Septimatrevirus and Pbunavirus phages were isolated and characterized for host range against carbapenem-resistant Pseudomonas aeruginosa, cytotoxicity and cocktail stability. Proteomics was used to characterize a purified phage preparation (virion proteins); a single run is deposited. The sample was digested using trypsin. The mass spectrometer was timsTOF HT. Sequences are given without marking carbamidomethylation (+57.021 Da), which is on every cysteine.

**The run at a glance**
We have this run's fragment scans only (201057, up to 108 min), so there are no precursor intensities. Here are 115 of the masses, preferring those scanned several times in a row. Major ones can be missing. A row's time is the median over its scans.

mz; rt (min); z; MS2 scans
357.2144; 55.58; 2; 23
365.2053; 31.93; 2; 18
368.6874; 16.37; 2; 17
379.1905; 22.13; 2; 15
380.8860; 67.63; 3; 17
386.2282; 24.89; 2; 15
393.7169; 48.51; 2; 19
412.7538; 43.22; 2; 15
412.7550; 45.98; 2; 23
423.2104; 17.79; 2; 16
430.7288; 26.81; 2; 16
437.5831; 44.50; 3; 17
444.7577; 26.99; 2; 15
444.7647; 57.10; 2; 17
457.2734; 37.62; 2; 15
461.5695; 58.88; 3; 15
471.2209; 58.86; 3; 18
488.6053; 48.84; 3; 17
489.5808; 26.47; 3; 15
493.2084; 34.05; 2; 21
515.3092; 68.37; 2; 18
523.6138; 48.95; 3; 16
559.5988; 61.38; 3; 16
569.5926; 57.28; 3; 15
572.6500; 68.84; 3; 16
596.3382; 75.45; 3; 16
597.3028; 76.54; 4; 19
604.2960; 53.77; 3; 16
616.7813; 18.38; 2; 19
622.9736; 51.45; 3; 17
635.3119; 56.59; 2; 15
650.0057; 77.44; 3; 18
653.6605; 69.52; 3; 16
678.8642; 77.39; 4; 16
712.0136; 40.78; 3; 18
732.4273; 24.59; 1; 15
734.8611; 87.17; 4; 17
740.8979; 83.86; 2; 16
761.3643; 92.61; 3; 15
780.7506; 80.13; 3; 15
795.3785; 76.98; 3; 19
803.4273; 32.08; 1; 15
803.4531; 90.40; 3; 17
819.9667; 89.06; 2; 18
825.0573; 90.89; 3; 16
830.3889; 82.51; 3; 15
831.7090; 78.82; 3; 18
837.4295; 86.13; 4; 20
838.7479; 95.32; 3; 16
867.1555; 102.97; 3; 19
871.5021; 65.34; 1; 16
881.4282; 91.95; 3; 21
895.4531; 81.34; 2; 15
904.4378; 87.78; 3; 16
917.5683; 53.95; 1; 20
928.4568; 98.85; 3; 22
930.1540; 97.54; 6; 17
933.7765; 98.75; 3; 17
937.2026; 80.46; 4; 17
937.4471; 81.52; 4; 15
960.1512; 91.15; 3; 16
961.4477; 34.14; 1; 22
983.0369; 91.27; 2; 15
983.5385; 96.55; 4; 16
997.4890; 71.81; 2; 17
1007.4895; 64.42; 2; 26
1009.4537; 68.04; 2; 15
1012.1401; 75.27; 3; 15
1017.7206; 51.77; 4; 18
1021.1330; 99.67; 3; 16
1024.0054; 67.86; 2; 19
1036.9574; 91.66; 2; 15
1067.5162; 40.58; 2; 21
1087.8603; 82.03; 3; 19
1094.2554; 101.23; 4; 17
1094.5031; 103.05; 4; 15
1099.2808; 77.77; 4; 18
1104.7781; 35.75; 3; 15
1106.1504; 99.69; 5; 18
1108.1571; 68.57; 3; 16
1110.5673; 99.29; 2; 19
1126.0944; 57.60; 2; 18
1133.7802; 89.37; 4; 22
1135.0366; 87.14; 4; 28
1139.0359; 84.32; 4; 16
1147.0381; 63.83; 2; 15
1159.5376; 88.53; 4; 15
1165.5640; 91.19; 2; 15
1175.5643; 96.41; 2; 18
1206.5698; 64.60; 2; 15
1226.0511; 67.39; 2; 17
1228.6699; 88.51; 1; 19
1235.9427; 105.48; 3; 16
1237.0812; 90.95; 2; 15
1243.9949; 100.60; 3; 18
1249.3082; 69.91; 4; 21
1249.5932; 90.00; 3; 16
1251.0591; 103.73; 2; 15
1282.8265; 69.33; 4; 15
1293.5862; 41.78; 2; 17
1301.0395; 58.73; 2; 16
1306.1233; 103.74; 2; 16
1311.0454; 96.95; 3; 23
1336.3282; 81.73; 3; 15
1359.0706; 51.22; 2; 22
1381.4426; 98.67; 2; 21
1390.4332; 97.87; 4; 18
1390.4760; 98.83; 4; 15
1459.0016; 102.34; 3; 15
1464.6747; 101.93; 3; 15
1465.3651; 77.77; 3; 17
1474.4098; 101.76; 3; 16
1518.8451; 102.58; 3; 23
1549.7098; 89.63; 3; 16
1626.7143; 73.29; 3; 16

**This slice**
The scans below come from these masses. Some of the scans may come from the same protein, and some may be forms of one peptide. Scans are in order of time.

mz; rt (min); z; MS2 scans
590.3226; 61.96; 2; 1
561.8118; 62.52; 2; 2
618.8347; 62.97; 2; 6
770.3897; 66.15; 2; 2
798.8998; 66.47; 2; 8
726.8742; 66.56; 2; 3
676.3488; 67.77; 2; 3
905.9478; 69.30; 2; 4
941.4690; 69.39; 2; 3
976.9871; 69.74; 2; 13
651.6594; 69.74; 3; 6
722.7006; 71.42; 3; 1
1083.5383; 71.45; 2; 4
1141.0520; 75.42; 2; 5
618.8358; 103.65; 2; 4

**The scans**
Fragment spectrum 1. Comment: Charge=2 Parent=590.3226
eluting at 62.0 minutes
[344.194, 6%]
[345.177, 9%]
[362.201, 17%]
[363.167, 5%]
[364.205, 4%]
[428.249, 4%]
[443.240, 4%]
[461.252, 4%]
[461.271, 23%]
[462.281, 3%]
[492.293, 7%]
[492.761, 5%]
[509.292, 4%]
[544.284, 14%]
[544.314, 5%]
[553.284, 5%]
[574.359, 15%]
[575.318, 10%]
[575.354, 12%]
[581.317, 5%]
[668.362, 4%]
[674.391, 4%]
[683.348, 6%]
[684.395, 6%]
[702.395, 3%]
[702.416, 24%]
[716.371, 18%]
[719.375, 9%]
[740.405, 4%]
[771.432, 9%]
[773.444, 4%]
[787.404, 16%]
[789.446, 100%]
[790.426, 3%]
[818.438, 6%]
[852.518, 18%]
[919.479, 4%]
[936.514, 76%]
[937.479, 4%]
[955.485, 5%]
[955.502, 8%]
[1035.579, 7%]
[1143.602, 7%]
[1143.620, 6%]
Best candidate: GSVFSQLVQSK
Estimated probability: 99%
Protein: Capsid and scaffold protein (A0A6M4B771, Pseudomonas phage Epa15)
Assigned peaks:
344.194 → y3-18
345.177 → y3-17
362.201 → y3
363.167 → int. FSQ
428.249 → int. SQLV
461.271 → y4
509.292 → y9-18^2
574.359 → y5
581.317 → prec-18^2
684.395 → y6-18
702.416 → y6
719.375 → b7
771.432 → y7-18
789.446 → y7
818.438 → b8
919.479 → y8-17
936.514 → y8
1035.579 → y9

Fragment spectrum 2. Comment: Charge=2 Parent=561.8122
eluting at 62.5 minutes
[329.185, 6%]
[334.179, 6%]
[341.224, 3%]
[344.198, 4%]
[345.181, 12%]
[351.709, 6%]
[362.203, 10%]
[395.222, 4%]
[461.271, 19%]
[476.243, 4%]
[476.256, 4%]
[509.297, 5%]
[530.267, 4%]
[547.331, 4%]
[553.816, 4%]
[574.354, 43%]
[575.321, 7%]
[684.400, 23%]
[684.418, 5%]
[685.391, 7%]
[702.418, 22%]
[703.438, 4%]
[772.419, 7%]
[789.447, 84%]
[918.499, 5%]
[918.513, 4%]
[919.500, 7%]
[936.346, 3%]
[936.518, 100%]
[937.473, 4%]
Compared with scan 1, the neutral mass is about 57.02 Da lighter. Recurring here: scan 1's y3, y4, y5, y6, y7 and y8.
Best candidate: SVFSQLVQSK
Estimated probability: 99%
Protein: Capsid and scaffold protein (A0A6M4B771, Pseudomonas phage Epa15)
Assigned peaks:
334.179 → b3
344.198 → y3-18
345.181 → y3-17
351.709 → y6^2
362.203 → y3
395.222 → y7^2
461.271 → y4
509.297 → y9-18^2
574.354 → y5
684.400 → y6-18
685.391 → y6-17
702.418 → y6
772.419 → y7-17
789.447 → y7
918.499 → y8-18
919.500 → y8-17
936.518 → y8

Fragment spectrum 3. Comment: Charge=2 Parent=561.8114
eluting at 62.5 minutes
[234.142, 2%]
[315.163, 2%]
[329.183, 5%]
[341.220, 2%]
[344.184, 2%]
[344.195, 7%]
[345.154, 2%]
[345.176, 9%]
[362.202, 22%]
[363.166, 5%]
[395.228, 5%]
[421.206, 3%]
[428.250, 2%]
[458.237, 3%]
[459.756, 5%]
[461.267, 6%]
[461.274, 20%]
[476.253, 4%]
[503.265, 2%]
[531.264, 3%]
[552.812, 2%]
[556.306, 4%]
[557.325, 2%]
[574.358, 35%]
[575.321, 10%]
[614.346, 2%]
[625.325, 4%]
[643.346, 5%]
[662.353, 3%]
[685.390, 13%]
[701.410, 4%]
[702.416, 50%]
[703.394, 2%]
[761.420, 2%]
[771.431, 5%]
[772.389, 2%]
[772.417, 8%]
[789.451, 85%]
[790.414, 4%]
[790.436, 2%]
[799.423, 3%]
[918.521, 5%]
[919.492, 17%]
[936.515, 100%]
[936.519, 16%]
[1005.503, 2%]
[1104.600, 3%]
The same precursor as scan 2 and at about the same time. Recurring here: that scan's y3, y4, y5, y6, y7, y7^2 and y8.
Best candidate: SVFSQLVQSK
Estimated probability: 99%
Protein: Capsid and scaffold protein (A0A6M4B771, Pseudomonas phage Epa15)
Assigned peaks:
234.142 → y2
329.183 → int. SQL
341.220 → int. QLV
344.195 → y3-18
345.154 → int. FSQ-18
345.176 → y3-17
362.202 → y3
363.166 → int. FSQ
395.228 → y7^2
421.206 → b4
428.250 → int. SQLV
459.756 → y8-18^2
461.274 → y4
476.253 → int. FSQL
531.264 → b5-18
552.812 → prec-18^2
557.325 → y5-17
574.358 → y5
662.353 → b6
685.390 → y6-17
702.416 → y6
761.420 → b7
771.431 → y7-18
772.417 → y7-17
789.451 → y7
919.492 → y8-17
936.515 → y8

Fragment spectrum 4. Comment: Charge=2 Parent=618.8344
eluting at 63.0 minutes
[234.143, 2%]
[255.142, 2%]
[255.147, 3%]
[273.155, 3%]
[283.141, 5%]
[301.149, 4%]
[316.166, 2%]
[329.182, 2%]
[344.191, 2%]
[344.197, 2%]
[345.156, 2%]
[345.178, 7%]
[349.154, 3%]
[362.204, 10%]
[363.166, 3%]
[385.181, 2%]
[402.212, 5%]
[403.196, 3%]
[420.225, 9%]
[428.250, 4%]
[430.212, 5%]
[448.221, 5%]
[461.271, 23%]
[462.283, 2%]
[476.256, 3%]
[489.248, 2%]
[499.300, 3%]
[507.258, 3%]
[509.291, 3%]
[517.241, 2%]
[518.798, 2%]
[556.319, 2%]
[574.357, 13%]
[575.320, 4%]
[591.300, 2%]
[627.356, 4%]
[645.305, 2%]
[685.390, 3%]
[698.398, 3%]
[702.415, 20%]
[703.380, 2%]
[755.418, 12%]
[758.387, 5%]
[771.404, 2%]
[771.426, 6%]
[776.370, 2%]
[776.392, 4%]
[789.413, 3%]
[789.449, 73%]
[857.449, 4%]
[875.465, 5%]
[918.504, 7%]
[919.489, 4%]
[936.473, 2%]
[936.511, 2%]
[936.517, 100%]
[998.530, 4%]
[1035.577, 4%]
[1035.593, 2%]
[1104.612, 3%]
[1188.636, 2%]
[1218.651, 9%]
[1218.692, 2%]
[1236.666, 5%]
Relative to scan 1, the neutral mass is about 57.02 Da heavier. Shared peaks include that scan's y3, y4, y5, y6, y7, y8 and y9. Shifted by that mass: that scan's b7 to 776.392 (b8 here), b8 to 875.465 (b9 here).
Best candidate: GGSVFSQLVQSK
Estimated probability: 99%
Protein: Capsid and scaffold protein (A0A6M4B771, Pseudomonas phage Epa15)
Assigned peaks:
234.143 → y2
273.155 → a4
283.141 → b4-18
301.149 → b4
329.182 → int. SQL
344.191 → y3-18
345.156 → int. FSQ-18
345.178 → y3-17
362.204 → y3
363.166 → int. FSQ
420.225 → a5
428.250 → int. SQLV
430.212 → b5-18
448.221 → b5
461.271 → y4
509.291 → y9-18^2
517.241 → b6-18
574.357 → y5
645.305 → b7-18
685.390 → y6-17
702.415 → y6
758.387 → b8-18
776.392 → b8
789.449 → y7
857.449 → b9-18
875.465 → b9
918.504 → y8-18
919.489 → y8-17
936.517 → y8
1035.577 → y9
1104.612 → y10-18
1236.666 → prec

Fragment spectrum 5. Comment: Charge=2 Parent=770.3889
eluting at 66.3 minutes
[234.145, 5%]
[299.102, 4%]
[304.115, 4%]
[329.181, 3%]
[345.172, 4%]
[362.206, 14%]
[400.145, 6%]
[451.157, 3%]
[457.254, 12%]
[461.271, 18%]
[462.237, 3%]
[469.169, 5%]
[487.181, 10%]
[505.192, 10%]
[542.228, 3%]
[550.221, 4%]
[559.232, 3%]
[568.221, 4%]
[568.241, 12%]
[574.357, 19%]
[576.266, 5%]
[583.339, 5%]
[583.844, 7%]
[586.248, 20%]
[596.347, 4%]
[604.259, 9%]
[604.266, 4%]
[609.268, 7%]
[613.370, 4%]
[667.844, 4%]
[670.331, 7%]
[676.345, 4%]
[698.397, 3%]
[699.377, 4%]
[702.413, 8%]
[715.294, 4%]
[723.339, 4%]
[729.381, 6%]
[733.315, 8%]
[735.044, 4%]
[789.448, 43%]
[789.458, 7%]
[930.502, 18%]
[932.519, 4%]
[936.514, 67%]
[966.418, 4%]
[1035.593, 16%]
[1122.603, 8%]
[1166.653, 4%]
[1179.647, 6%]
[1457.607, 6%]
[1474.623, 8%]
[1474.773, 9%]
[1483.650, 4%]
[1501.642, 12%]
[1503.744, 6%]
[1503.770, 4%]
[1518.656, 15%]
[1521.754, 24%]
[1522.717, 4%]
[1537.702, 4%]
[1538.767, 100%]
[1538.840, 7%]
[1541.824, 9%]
Compared with scan 4, this peptide measures about 303.11 Da heavier. Shared peaks include that scan's y2, y3, y4, y5, y6, y7, y8 and y9. Shifted by that mass: scan 4's b4 to 604.259 (b7 here).
Best candidate: STDGGSVFSQLVQSK
Estimated probability: 99%
Protein: Capsid and scaffold protein (A0A6M4B771, Pseudomonas phage Epa15)
Assigned peaks:
234.145 → y2
304.115 → b3
329.181 → int. SQL
345.172 → y3-17
362.206 → y3
400.145 → b5-18
461.271 → y4
462.237 → int. VFSQ
487.181 → b6-18
505.192 → b6
574.357 → y5
576.266 → a7
586.248 → b7-18
604.259 → b7
667.844 → y13-17^2
676.345 → y13^2
702.413 → y6
733.315 → b8-18
789.448 → y7
936.514 → y8
966.418 → b10
1035.593 → y9
1122.603 → y10
1179.647 → y11

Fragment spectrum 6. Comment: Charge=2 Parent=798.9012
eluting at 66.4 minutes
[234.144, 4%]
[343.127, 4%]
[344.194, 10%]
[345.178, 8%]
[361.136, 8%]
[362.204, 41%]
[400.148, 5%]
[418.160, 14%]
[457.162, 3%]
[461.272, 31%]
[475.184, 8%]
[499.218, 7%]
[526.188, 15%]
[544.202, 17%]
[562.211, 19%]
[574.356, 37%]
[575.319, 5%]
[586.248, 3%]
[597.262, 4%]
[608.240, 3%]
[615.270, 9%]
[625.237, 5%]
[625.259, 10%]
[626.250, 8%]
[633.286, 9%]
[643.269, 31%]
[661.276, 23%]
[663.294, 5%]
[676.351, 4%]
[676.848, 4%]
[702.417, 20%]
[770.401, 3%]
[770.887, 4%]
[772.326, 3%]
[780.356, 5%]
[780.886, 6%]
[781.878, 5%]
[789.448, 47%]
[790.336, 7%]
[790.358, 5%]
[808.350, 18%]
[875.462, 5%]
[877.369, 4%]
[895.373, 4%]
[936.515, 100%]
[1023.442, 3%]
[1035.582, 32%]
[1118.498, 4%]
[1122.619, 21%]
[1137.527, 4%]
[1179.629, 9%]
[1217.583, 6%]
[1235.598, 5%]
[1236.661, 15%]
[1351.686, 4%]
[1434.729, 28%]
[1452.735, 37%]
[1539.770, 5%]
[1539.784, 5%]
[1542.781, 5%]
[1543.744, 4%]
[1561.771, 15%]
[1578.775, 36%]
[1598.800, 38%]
Compared with scan 5, this peptide measures about 57.02 Da heavier. Shared peaks include scan 5's y5, y6, y7, y8, y9, y10, y11 and y13^2. Moved by the same mass: scan 5's b3 to 361.136 (b4 here), b6 to 562.211 (b7 here), b7 to 661.276 (b8 here), b10 to 1023.442 (b11 here).
Best candidate: GSTDGGSVFSQLVQSK
Estimated probability: 99%
Protein: Capsid and scaffold protein (A0A6M4B771, Pseudomonas phage Epa15)
Assigned peaks:
234.144 → y2
343.127 → b4-18
344.194 → y3-18
345.178 → y3-17
361.136 → b4
362.204 → y3
400.148 → b5-18
418.160 → b5
457.162 → b6-18
461.272 → y4
475.184 → b6
544.202 → b7-18
562.211 → b7
574.356 → y5
633.286 → a8
643.269 → b8-18
661.276 → b8
676.351 → y13^2
676.848 → y13^2 13C
702.417 → y6
780.356 → a9
789.448 → y7
790.336 → b9-18
808.350 → b9
877.369 → b10-18
895.373 → b10
936.515 → y8
1023.442 → b11
1035.582 → y9
1118.498 → b12-18
1122.619 → y10
1179.629 → y11
1217.583 → b13-18
1235.598 → b13
1236.661 → y12
1351.686 → y13
1434.729 → y14-18
1452.735 → y14
1539.770 → y15

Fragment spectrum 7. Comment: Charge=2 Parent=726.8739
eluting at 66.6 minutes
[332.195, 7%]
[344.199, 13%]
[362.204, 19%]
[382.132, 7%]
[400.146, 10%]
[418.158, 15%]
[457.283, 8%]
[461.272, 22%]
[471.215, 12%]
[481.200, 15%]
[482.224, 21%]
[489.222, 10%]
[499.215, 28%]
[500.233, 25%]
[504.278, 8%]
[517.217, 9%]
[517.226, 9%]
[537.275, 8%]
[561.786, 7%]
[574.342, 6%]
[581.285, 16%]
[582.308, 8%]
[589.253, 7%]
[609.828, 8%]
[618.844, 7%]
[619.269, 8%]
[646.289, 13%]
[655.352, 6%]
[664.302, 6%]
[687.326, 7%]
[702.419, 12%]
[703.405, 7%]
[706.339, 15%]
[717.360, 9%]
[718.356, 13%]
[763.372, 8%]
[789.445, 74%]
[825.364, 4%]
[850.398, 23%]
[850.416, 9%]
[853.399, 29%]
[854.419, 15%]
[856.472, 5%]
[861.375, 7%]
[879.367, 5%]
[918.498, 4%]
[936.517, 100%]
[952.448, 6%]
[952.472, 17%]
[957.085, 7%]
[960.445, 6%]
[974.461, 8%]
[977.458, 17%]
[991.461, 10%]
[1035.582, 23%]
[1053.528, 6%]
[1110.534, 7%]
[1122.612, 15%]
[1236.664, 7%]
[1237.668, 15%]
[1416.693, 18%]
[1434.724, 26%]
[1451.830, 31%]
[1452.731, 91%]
Relative to scan 5, this peptide measures about 87.03 Da lighter. Shared peaks include scan 5's y3, y4, y6, y7, y8, y9 and y10. Shifted by that mass: that scan's b6 to 418.158 (b5 here), b7 to 517.226 (b6 here).
Best candidate: TDGGSVFSQLVQSK
Estimated probability: 99%
Protein: Capsid and scaffold protein (A0A6M4B771, Pseudomonas phage Epa15)
Assigned peaks:
344.199 → y3-18
362.204 → y3
400.146 → b5-18
418.158 → b5
461.272 → y4
499.215 → b6-18
517.226 → b6
609.828 → y12-18^2
618.844 → y12^2
646.289 → b7-18
664.302 → b7
702.419 → y6
718.356 → prec-17^2
789.445 → y7
861.375 → b9-18
918.498 → y8-18
936.517 → y8
974.461 → b10-18
1035.582 → y9
1122.612 → y10
1236.664 → y12
1452.731 → prec

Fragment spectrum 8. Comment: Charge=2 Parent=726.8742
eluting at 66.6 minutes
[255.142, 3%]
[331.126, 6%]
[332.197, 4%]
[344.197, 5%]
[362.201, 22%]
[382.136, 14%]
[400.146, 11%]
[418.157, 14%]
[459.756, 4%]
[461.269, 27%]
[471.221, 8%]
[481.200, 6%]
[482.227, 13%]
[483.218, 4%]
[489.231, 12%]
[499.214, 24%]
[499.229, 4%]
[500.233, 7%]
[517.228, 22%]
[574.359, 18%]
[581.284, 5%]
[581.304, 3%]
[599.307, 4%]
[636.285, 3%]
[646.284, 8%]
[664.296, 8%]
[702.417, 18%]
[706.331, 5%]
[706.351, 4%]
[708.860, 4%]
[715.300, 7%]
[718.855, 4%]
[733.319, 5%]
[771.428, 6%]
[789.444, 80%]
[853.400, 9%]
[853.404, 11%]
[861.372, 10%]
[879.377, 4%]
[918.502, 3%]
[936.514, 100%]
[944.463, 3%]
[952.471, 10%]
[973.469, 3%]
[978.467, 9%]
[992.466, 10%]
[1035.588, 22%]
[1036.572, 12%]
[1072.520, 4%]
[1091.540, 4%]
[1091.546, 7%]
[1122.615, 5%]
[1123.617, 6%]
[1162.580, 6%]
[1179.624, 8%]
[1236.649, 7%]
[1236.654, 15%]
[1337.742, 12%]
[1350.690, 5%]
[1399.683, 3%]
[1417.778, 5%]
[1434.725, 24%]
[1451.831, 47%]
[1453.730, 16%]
Same precursor as scan 7 and at about the same time. Recurring here: that scan's y3, y4, y6, y7, y8, y9, y10 and y12.
Best candidate: TDGGSVFSQLVQSK
Estimated probability: 99%
Protein: Capsid and scaffold protein (A0A6M4B771, Pseudomonas phage Epa15)
Assigned peaks:
331.126 → b4
344.197 → y3-18
362.201 → y3
400.146 → b5-18
418.157 → b5
459.756 → y8-18^2
461.269 → y4
489.231 → a6
499.214 → b6-18
517.228 → b6
574.359 → y5
646.284 → b7-18
664.296 → b7
702.417 → y6
733.319 → b8-18
771.428 → y7-18
789.444 → y7
861.372 → b9-18
879.377 → b9
918.502 → y8-18
936.514 → y8
992.466 → b10
1035.588 → y9
1091.540 → b11
1122.615 → y10
1123.617 → y10 13C
1179.624 → y11
1236.654 → y12

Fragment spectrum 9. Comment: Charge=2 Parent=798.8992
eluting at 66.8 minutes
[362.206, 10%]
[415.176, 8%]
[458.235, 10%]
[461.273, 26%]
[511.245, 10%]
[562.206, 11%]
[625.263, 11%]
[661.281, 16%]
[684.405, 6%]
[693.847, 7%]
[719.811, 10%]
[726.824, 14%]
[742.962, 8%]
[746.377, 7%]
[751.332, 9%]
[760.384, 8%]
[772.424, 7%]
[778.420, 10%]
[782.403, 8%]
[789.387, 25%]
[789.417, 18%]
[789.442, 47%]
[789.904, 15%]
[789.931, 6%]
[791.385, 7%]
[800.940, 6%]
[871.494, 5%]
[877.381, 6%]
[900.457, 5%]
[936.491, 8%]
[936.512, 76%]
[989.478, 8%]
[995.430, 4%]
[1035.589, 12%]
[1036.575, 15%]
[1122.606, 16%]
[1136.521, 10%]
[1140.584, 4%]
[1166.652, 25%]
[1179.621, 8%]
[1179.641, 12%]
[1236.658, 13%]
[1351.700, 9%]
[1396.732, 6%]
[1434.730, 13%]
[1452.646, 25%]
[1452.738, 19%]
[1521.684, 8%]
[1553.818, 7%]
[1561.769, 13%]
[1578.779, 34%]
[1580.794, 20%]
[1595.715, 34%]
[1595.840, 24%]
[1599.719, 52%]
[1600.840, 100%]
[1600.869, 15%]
Same precursor as scan 6 and at about the same time. Shared peaks include scan 6's y7, y8, y9, y10, y11, y12, y13 and y14.
Best candidate: GSTDGGSVFSQLVQSK
Estimated probability: 99%
Protein: Capsid and scaffold protein (A0A6M4B771, Pseudomonas phage Epa15)
Assigned peaks:
362.206 → y3
461.273 → y4
562.206 → b7
661.281 → b8
684.405 → y6-18
772.424 → y7-17
789.442 → y7
789.904 → prec-18^2
877.381 → b10-18
936.512 → y8
1035.589 → y9
1122.606 → y10
1136.521 → b12
1179.641 → y11
1236.658 → y12
1351.700 → y13
1434.730 → y14-18
1452.738 → y14

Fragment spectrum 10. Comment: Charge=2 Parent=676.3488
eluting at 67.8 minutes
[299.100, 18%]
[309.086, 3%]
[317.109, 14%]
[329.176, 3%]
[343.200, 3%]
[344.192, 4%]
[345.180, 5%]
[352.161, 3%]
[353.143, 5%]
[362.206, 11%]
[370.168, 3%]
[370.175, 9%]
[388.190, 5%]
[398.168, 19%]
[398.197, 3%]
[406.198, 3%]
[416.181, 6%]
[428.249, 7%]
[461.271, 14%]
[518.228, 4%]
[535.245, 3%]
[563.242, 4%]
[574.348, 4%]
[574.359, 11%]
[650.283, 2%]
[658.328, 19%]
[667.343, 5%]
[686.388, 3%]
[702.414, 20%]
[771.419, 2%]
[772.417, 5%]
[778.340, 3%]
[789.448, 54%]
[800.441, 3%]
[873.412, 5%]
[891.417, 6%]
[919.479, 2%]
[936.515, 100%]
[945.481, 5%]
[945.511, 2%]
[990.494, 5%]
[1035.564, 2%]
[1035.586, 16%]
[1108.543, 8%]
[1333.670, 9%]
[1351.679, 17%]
Compared with scan 7, this peptide measures about 101.05 Da lighter. Shared peaks include scan 7's y3, y4, y6, y7, y8 and y9. Shifted by that mass: that scan's b5 to 317.109 (b4 here), b6 to 416.181 (b5 here), b7 to 563.242 (b6 here).
Best candidate: DGGSVFSQLVQSK
Estimated probability: 99%
Protein: Capsid and scaffold protein (A0A6M4B771, Pseudomonas phage Epa15)
Assigned peaks:
299.100 → b4-18
317.109 → b4
343.200 → y6-17^2
344.192 → y3-18
345.180 → y3-17
362.206 → y3
398.168 → b5-18
416.181 → b5
428.249 → int. SQLV
461.271 → y4
563.242 → b6
574.359 → y5
650.283 → b7
667.343 → prec-18^2
702.414 → y6
772.417 → y7-17
778.340 → b8
789.448 → y7
873.412 → b9-18
891.417 → b9
919.479 → y8-17
936.515 → y8
990.494 → b10
1035.586 → y9
1351.679 → prec

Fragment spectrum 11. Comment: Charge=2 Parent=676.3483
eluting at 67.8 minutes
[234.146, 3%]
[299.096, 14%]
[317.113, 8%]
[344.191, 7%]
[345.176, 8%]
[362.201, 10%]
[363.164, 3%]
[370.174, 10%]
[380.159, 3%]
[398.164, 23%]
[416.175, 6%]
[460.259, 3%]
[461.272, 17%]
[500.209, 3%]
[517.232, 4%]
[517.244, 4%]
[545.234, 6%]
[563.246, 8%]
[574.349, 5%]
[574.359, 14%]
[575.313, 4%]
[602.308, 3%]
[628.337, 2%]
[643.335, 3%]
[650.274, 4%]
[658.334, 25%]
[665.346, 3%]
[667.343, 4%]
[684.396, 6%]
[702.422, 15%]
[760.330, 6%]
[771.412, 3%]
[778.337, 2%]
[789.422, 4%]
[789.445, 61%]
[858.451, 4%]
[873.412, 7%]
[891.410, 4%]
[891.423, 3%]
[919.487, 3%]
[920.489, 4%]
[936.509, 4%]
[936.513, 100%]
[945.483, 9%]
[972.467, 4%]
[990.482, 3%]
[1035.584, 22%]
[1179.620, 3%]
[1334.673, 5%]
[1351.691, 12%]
The same precursor as scan 10 and at about the same time. The peaks in common include scan 10's b10, y3, y4, y5, y6, y7, y8 and y9.
Best candidate: DGGSVFSQLVQSK
Estimated probability: 99%
Protein: Capsid and scaffold protein (A0A6M4B771, Pseudomonas phage Epa15)
Assigned peaks:
234.146 → y2
299.096 → b4-18
317.113 → b4
344.191 → y3-18
345.176 → y3-17
362.201 → y3
363.164 → int. FSQ
398.164 → b5-18
416.175 → b5
461.272 → y4
545.234 → b6-18
563.246 → b6
574.359 → y5
650.274 → b7
667.343 → prec-18^2
684.396 → y6-18
702.422 → y6
760.330 → b8-18
778.337 → b8
789.445 → y7
873.412 → b9-18
891.423 → b9
919.487 → y8-17
936.513 → y8
972.467 → b10-18
990.482 → b10
1035.584 → y9
1179.620 → y11
1351.691 → prec

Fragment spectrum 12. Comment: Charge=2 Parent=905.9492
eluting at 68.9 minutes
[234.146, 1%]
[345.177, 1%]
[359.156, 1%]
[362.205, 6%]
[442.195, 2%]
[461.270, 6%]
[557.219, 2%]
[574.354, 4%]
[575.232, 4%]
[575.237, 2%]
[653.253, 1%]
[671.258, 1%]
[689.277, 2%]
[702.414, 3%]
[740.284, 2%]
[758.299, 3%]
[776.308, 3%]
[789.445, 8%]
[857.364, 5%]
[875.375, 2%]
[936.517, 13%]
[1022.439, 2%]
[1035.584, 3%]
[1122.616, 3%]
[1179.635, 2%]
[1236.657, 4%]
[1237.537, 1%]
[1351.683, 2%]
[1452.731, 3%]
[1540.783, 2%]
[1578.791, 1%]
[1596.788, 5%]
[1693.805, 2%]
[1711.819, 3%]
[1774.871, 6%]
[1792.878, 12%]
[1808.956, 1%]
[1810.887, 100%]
Relative to scan 6, this peptide measures about 214.10 Da heavier. Shared peaks include scan 6's y7, y8, y9, y10, y11, y12, y13 and y14. Shifted by that mass: scan 6's b4 to 575.232 (b6 here), b6 to 689.277 (b8 here), b7 to 776.308 (b9 here), b8 to 875.375 (b10 here), b9 to 1022.439 (b11 here).
Best candidate: VDGSTDGGSVFSQLVQSK
Estimated probability: 99%
Protein: Capsid and scaffold protein (A0A6M4B771, Pseudomonas phage Epa15)
Assigned peaks:
234.146 → y2
345.177 → y3-17
359.156 → b4
362.205 → y3
442.195 → b5-18
461.270 → y4
557.219 → b6-18
574.354 → y5
575.232 → b6
671.258 → b8-18
689.277 → b8
702.414 → y6
758.299 → b9-18
776.308 → b9
789.445 → y7
857.364 → b10-18
875.375 → b10
936.517 → y8
1022.439 → b11
1035.584 → y9
1122.616 → y10
1179.635 → y11
1236.657 → y12
1237.537 → b13
1351.683 → y13
1452.731 → y14
1578.791 → y16-18
1596.788 → y16
1693.805 → y17-18
1711.819 → y17
1810.887 → prec

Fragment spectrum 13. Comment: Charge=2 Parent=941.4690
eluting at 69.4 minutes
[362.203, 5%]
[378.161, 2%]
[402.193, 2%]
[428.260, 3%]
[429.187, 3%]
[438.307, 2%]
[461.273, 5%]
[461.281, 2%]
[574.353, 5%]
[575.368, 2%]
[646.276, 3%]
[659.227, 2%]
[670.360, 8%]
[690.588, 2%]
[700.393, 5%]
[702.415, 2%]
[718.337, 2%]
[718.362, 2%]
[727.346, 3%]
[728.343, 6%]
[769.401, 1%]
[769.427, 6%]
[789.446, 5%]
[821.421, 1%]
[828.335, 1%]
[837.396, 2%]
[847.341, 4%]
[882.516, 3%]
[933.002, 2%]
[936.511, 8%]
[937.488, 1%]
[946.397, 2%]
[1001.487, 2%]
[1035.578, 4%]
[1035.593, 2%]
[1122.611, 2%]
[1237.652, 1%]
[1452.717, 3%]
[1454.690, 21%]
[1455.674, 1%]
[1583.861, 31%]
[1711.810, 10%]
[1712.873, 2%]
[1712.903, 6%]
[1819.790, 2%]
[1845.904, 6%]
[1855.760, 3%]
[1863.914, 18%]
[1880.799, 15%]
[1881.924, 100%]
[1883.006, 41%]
Against scan 12, the neutral mass is about 71.04 Da heavier. The peaks in common include scan 12's y5, y6, y7, y8, y9, y10, y14 and y17. Moved by the same mass: scan 12's b9 to 847.341 (b10 here), b10 to 946.397 (b11 here).
Best candidate: AVDGSTDGGSVFSQLVQSK
Estimated probability: 99%
Protein: Capsid and scaffold protein (A0A6M4B771, Pseudomonas phage Epa15)
Assigned peaks:
362.203 → y3
461.273 → y4
574.353 → y5
702.415 → y6
718.362 → y14-17^2
789.446 → y7
847.341 → b10
936.511 → y8
946.397 → b11
1035.578 → y9
1122.611 → y10
1452.717 → y14
1711.810 → y17
1881.924 → prec

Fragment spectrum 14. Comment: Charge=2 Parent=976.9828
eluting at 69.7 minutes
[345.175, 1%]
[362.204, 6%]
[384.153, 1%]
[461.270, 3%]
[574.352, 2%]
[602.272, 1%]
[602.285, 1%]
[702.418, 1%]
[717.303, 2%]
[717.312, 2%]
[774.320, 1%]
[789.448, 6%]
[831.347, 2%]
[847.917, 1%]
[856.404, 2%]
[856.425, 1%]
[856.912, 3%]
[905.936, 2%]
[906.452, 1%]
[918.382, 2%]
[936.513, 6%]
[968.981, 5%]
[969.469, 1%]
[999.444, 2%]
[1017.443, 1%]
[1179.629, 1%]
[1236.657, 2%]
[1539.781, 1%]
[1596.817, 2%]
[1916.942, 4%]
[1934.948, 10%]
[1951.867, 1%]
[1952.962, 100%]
Compared with scan 13, the neutral mass is about 71.03 Da heavier. Recurring here: that scan's y3, y4, y5, y6, y7 and y8. Shifted by that mass: that scan's b10 to 918.382 (b11 here), b11 to 1017.443 (b12 here).
Best candidate: AAVDGSTDGGSVFSQLVQSK
Estimated probability: 99%
Protein: Capsid and scaffold protein (A0A6M4B771, Pseudomonas phage Epa15)
Assigned peaks:
345.175 → y3-17
362.204 → y3
461.270 → y4
574.352 → y5
602.272 → b7
702.418 → y6
717.303 → b8
774.320 → b9
789.448 → y7
831.347 → b10
856.404 → y17^2
856.912 → y17^2 13C
905.936 → y18^2
918.382 → b11
936.513 → y8
999.444 → b12-18
1017.443 → b12
1179.629 → y11
1236.657 → y12
1539.781 → y15
1596.817 → y16
1952.962 → prec

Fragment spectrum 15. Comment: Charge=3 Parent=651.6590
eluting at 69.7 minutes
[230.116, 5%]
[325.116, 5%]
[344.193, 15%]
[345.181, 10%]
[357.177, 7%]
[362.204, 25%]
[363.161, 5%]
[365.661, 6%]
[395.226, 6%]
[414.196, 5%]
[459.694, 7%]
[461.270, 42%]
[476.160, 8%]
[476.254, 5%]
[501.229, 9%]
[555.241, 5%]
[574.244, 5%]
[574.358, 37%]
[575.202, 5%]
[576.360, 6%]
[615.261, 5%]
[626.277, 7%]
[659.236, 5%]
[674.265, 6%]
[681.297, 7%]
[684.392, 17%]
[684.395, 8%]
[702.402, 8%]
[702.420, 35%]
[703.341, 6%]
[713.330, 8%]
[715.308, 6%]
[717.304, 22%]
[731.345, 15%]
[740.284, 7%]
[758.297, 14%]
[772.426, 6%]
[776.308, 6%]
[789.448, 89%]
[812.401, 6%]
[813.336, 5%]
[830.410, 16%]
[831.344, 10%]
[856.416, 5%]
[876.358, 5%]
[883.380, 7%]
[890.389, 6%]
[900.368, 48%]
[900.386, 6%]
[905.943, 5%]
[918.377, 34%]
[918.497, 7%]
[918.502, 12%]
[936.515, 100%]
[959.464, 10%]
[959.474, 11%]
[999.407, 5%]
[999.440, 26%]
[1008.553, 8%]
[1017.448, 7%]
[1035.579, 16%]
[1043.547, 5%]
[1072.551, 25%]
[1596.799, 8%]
The same neutral mass as scan 14, at another charge and at about the same time. Recurring here: that scan's y4, y5, y6, y7, y8, y16, y17^2 and y18^2.
Best candidate: AAVDGSTDGGSVFSQLVQSK
Estimated probability: 99%
Protein: Capsid and scaffold protein (A0A6M4B771, Pseudomonas phage Epa15)
Assigned peaks:
344.193 → y3-18
345.181 → y3-17
357.177 → b4
362.204 → y3
395.226 → y7^2
414.196 → b5
461.270 → y4
501.229 → b6
574.358 → y5
684.395 → y6-18
702.420 → y6
717.304 → b8
772.426 → y7-17
789.448 → y7
813.336 → b10-18
831.344 → b10
856.416 → y17^2
890.389 → a11
900.368 → b11-18
905.943 → y18^2
918.377 → b11
918.502 → y8-18
936.515 → y8
999.440 → b12-18
1017.448 → b12
1035.579 → y9
1596.799 → y16

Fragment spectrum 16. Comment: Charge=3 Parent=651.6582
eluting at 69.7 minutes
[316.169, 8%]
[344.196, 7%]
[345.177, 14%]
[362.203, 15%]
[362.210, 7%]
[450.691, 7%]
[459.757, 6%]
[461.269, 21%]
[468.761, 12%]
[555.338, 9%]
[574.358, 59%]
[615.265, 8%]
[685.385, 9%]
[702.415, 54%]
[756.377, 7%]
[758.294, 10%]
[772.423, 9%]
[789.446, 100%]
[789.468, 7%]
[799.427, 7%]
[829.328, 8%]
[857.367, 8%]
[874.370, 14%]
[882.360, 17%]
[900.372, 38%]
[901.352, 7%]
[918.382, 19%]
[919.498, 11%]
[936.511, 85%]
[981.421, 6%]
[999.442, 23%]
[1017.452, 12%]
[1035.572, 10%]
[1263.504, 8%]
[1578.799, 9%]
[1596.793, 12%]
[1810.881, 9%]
Same neutral mass as scan 14, at another charge and at about the same time. The peaks in common include scan 14's b12, y3, y4, y5, y6, y7, y8 and y16.
Best candidate: AAVDGSTDGGSVFSQLVQSK
Estimated probability: 90%
Protein: Capsid and scaffold protein (A0A6M4B771, Pseudomonas phage Epa15)
Assigned peaks:
344.196 → y3-18
345.177 → y3-17
362.203 → y3
459.757 → y8-18^2
461.269 → y4
468.761 → y8^2
574.358 → y5
685.385 → y6-17
702.415 → y6
772.423 → y7-17
789.446 → y7
900.372 → b11-18
918.382 → b11
919.498 → y8-17
936.511 → y8
999.442 → b12-18
1017.452 → b12
1035.572 → y9
1578.799 → y16-18
1596.793 → y16
1810.881 → y18

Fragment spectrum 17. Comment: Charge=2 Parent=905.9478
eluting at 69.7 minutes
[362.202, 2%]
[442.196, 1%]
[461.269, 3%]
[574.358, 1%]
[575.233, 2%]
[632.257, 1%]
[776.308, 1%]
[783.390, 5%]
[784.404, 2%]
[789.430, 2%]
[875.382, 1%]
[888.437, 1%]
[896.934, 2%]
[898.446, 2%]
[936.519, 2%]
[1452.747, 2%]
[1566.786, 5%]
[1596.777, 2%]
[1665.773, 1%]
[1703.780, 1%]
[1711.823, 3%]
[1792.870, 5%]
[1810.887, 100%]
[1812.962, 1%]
The same precursor as scan 12. Recurring here: that scan's b10, y3, y4, y5, y8, y14, y16 and y17.
Best candidate: VDGSTDGGSVFSQLVQSK
Estimated probability: 99%
Protein: Capsid and scaffold protein (A0A6M4B771, Pseudomonas phage Epa15)
Assigned peaks:
362.202 → y3
442.196 → b5-18
461.269 → y4
574.358 → y5
575.233 → b6
632.257 → b7
776.308 → b9
875.382 → b10
896.934 → prec-18^2
936.519 → y8
1452.747 → y14
1596.777 → y16
1711.823 → y17
1810.887 → prec

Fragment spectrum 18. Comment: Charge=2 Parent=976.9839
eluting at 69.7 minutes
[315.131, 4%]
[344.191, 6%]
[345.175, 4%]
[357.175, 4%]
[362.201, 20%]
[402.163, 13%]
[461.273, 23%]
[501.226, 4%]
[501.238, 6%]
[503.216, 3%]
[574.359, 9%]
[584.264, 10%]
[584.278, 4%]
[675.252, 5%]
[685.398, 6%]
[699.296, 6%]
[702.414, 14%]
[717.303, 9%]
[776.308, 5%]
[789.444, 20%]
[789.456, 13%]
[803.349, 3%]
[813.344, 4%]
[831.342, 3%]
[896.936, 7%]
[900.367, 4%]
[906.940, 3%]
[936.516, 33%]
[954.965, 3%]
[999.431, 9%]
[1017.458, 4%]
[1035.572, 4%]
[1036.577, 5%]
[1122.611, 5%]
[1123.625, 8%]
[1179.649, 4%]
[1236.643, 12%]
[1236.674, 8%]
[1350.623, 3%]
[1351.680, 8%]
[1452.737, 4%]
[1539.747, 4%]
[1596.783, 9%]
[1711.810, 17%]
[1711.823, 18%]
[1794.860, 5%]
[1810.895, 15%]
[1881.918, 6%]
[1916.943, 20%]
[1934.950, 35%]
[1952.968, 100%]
The same neutral mass as scan 16, at another charge and at about the same time. Recurring here: scan 16's y4, y5, y6, y7, y8, y9, y16 and y18.
Best candidate: AAVDGSTDGGSVFSQLVQSK
Estimated probability: 99%
Protein: Capsid and scaffold protein (A0A6M4B771, Pseudomonas phage Epa15)
Assigned peaks:
344.191 → y3-18
345.175 → y3-17
357.175 → b4
362.201 → y3
461.273 → y4
501.226 → b6
574.359 → y5
584.264 → b7-18
685.398 → y6-17
699.296 → b8-18
702.414 → y6
717.303 → b8
789.444 → y7
803.349 → a10
813.344 → b10-18
831.342 → b10
896.936 → y18-18^2
900.367 → b11-18
936.516 → y8
999.431 → b12-18
1017.458 → b12
1035.572 → y9
1036.577 → y9 13C
1122.611 → y10
1179.649 → y11
1236.643 → y12
1351.680 → y13
1452.737 → y14
1539.747 → y15
1596.783 → y16
1711.810 → y17
1810.895 → y18
1881.918 → y19

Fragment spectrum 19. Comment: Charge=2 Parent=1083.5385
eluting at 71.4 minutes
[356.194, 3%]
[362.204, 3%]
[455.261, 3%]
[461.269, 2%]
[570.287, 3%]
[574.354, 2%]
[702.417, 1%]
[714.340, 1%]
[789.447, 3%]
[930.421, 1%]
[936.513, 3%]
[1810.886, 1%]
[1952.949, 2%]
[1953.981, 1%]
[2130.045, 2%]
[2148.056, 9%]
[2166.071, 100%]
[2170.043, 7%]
Relative to scan 15, this peptide measures about 213.11 Da heavier. Recurring here: that scan's y3, y4, y5, y6, y7 and y8. Moved by the same mass: scan 15's b4 to 570.287 (b6 here), b6 to 714.340 (b8 here), b8 to 930.421 (b10 here).
Best candidate: VNAAVDGSTDGGSVFSQLVQSK
Estimated probability: 99%
Protein: Capsid and scaffold protein (A0A6M4B771, Pseudomonas phage Epa15)
Assigned peaks:
356.194 → b4
362.204 → y3
455.261 → b5
461.269 → y4
570.287 → b6
574.354 → y5
702.417 → y6
714.340 → b8
789.447 → y7
930.421 → b10
936.513 → y8
1810.886 → y18
1952.949 → y20
2166.071 → prec

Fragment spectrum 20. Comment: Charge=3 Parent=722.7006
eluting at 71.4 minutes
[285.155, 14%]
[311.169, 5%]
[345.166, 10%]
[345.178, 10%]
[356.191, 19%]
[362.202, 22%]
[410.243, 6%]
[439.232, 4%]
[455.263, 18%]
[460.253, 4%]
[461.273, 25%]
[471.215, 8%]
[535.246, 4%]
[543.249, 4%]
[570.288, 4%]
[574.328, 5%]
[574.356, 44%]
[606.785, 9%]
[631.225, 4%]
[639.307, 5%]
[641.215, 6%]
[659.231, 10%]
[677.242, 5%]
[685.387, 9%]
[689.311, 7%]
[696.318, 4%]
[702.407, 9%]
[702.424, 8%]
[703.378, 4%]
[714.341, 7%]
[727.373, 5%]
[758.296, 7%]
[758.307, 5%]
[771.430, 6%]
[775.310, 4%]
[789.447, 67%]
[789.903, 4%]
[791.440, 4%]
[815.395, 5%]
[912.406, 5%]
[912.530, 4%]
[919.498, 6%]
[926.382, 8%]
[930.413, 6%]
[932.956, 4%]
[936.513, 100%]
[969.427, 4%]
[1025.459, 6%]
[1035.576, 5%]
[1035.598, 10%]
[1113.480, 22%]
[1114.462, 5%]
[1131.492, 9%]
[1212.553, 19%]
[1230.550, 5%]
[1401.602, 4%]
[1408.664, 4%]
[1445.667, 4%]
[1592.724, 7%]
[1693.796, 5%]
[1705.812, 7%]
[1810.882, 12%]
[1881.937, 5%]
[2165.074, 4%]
Same neutral mass as scan 19, at another charge and at about the same time. Shared peaks include that scan's b10, y3, y4, y5, y6, y7, y8 and y18.
Best candidate: VNAAVDGSTDGGSVFSQLVQSK
Estimated probability: 99%
Protein: Capsid and scaffold protein (A0A6M4B771, Pseudomonas phage Epa15)
Assigned peaks:
285.155 → b3
345.178 → y3-17
356.191 → b4
362.202 → y3
455.263 → b5
460.253 → y8-17^2
461.273 → y4
570.288 → b6
574.356 → y5
685.387 → y6-17
696.318 → b8-18
702.407 → y6
714.341 → b8
771.430 → y7-18
789.447 → y7
789.903 → y16-18^2
815.395 → b9
912.406 → b10-18
919.498 → y8-17
930.413 → b10
932.956 → y19-17^2
936.513 → y8
969.427 → b11-18
1035.576 → y9
1113.480 → b13-18
1114.462 → b13-17
1131.492 → b13
1212.553 → b14-18
1230.550 → b14
1592.724 → b17
1693.796 → y17-18
1705.812 → b18
1810.882 → y18
1881.937 → y19

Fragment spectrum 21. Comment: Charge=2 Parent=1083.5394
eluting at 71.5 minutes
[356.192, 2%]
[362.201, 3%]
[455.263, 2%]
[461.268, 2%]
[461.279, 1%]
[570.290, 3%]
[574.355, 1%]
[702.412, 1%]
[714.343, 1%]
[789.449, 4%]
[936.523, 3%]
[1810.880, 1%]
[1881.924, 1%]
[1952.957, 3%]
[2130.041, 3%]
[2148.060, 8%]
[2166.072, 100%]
Same precursor as scan 19 and at about the same time. The peaks in common include that scan's y3, y4, y5, y6, y7, y8, y18 and y20.
Best candidate: VNAAVDGSTDGGSVFSQLVQSK
Estimated probability: 99%
Protein: Capsid and scaffold protein (A0A6M4B771, Pseudomonas phage Epa15)
Assigned peaks:
356.192 → b4
362.201 → y3
455.263 → b5
461.268 → y4
570.290 → b6
574.355 → y5
702.412 → y6
714.343 → b8
789.449 → y7
936.523 → y8
1810.880 → y18
1881.924 → y19
1952.957 → y20
2166.072 → prec

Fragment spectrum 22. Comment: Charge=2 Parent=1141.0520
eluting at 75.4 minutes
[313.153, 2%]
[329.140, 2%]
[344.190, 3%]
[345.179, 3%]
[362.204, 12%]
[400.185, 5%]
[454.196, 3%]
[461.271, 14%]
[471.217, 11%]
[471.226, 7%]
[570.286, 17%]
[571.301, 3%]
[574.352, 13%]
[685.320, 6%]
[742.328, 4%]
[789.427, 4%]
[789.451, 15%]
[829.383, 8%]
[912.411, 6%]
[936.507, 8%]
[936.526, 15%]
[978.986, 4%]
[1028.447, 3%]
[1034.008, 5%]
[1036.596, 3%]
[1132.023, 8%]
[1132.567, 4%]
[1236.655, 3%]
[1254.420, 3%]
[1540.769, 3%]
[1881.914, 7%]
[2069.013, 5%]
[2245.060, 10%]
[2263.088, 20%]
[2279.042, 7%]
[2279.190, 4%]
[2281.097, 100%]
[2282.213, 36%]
Relative to scan 20, this peptide measures about 115.01 Da heavier. The peaks in common include that scan's y3, y4, y5, y7, y8 and y19. Shifted by that mass: that scan's b5 to 570.286 (b6 here).
Best candidate: DVNAAVDGSTDGGSVFSQLVQSK
Estimated probability: 99%
Protein: Capsid and scaffold protein (A0A6M4B771, Pseudomonas phage Epa15)
Assigned peaks:
329.140 → b3
344.190 → y3-18
345.179 → y3-17
362.204 → y3
400.185 → b4
454.196 → b5-17
461.271 → y4
471.217 → b5
570.286 → b6
574.352 → y5
685.320 → b7
742.328 → b8
789.451 → y7
829.383 → b9
912.411 → b10-18
936.507 → y8
1034.008 → y21^2
1236.655 → y12
1881.914 → y19
2281.097 → prec

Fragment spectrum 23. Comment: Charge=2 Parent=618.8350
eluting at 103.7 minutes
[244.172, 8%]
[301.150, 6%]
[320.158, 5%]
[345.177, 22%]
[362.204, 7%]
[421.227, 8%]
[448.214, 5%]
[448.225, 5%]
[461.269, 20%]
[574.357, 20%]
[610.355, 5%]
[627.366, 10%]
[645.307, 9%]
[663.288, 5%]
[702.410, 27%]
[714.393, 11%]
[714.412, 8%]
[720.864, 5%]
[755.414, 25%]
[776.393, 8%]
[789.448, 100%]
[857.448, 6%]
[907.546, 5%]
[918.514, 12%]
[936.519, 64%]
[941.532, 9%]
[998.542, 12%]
Same precursor as scan 4, but 41 min later. Shared peaks include that scan's b5, b8, y3, y4, y5, y6, y7 and y8.
Best candidate: GGSVFSQLVQSK
Estimated probability: 99%
Protein: Capsid and scaffold protein (A0A6M4B771, Pseudomonas phage Epa15)
Assigned peaks:
301.150 → b4
345.177 → y3-17
362.204 → y3
448.214 → b5
461.269 → y4
574.357 → y5
645.307 → b7-18
702.410 → y6
776.393 → b8
789.448 → y7
857.448 → b9-18
918.514 → y8-18
936.519 → y8

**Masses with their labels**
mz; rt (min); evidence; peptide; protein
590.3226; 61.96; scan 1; GSVFSQLVQSK; Capsid and scaffold protein (A0A6M4B771)
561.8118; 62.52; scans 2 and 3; SVFSQLVQSK; Capsid and scaffold protein (A0A6M4B771)
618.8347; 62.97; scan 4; GGSVFSQLVQSK; Capsid and scaffold protein (A0A6M4B771)
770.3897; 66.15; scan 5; STDGGSVFSQLVQSK; Capsid and scaffold protein (A0A6M4B771)
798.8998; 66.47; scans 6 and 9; GSTDGGSVFSQLVQSK; Capsid and scaffold protein (A0A6M4B771)
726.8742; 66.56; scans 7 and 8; TDGGSVFSQLVQSK; Capsid and scaffold protein (A0A6M4B771)
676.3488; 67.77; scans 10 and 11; DGGSVFSQLVQSK; Capsid and scaffold protein (A0A6M4B771)
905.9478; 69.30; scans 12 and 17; VDGSTDGGSVFSQLVQSK; Capsid and scaffold protein (A0A6M4B771)
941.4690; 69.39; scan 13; AVDGSTDGGSVFSQLVQSK; Capsid and scaffold protein (A0A6M4B771)
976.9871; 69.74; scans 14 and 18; AAVDGSTDGGSVFSQLVQSK; Capsid and scaffold protein (A0A6M4B771)
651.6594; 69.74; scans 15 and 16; AAVDGSTDGGSVFSQLVQSK; Capsid and scaffold protein (A0A6M4B771)
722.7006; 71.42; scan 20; VNAAVDGSTDGGSVFSQLVQSK; Capsid and scaffold protein (A0A6M4B771)
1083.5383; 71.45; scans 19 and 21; VNAAVDGSTDGGSVFSQLVQSK; Capsid and scaffold protein (A0A6M4B771)
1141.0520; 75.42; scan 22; DVNAAVDGSTDGGSVFSQLVQSK; Capsid and scaffold protein (A0A6M4B771)
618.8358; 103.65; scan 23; GGSVFSQLVQSK; Capsid and scaffold protein (A0A6M4B771)

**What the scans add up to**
- Scans 1, 2, 3, 4, 5, 6, 7, 8, 9, 10, 11, 12, 13, 14, 15, 16, 17, 18, 19, 20, 21, 22 and 23: 12 peptides of Capsid and scaffold protein (A0A6M4B771, Pseudomonas phage Epa15). These scans cover residues 322-344 of its 382 residues.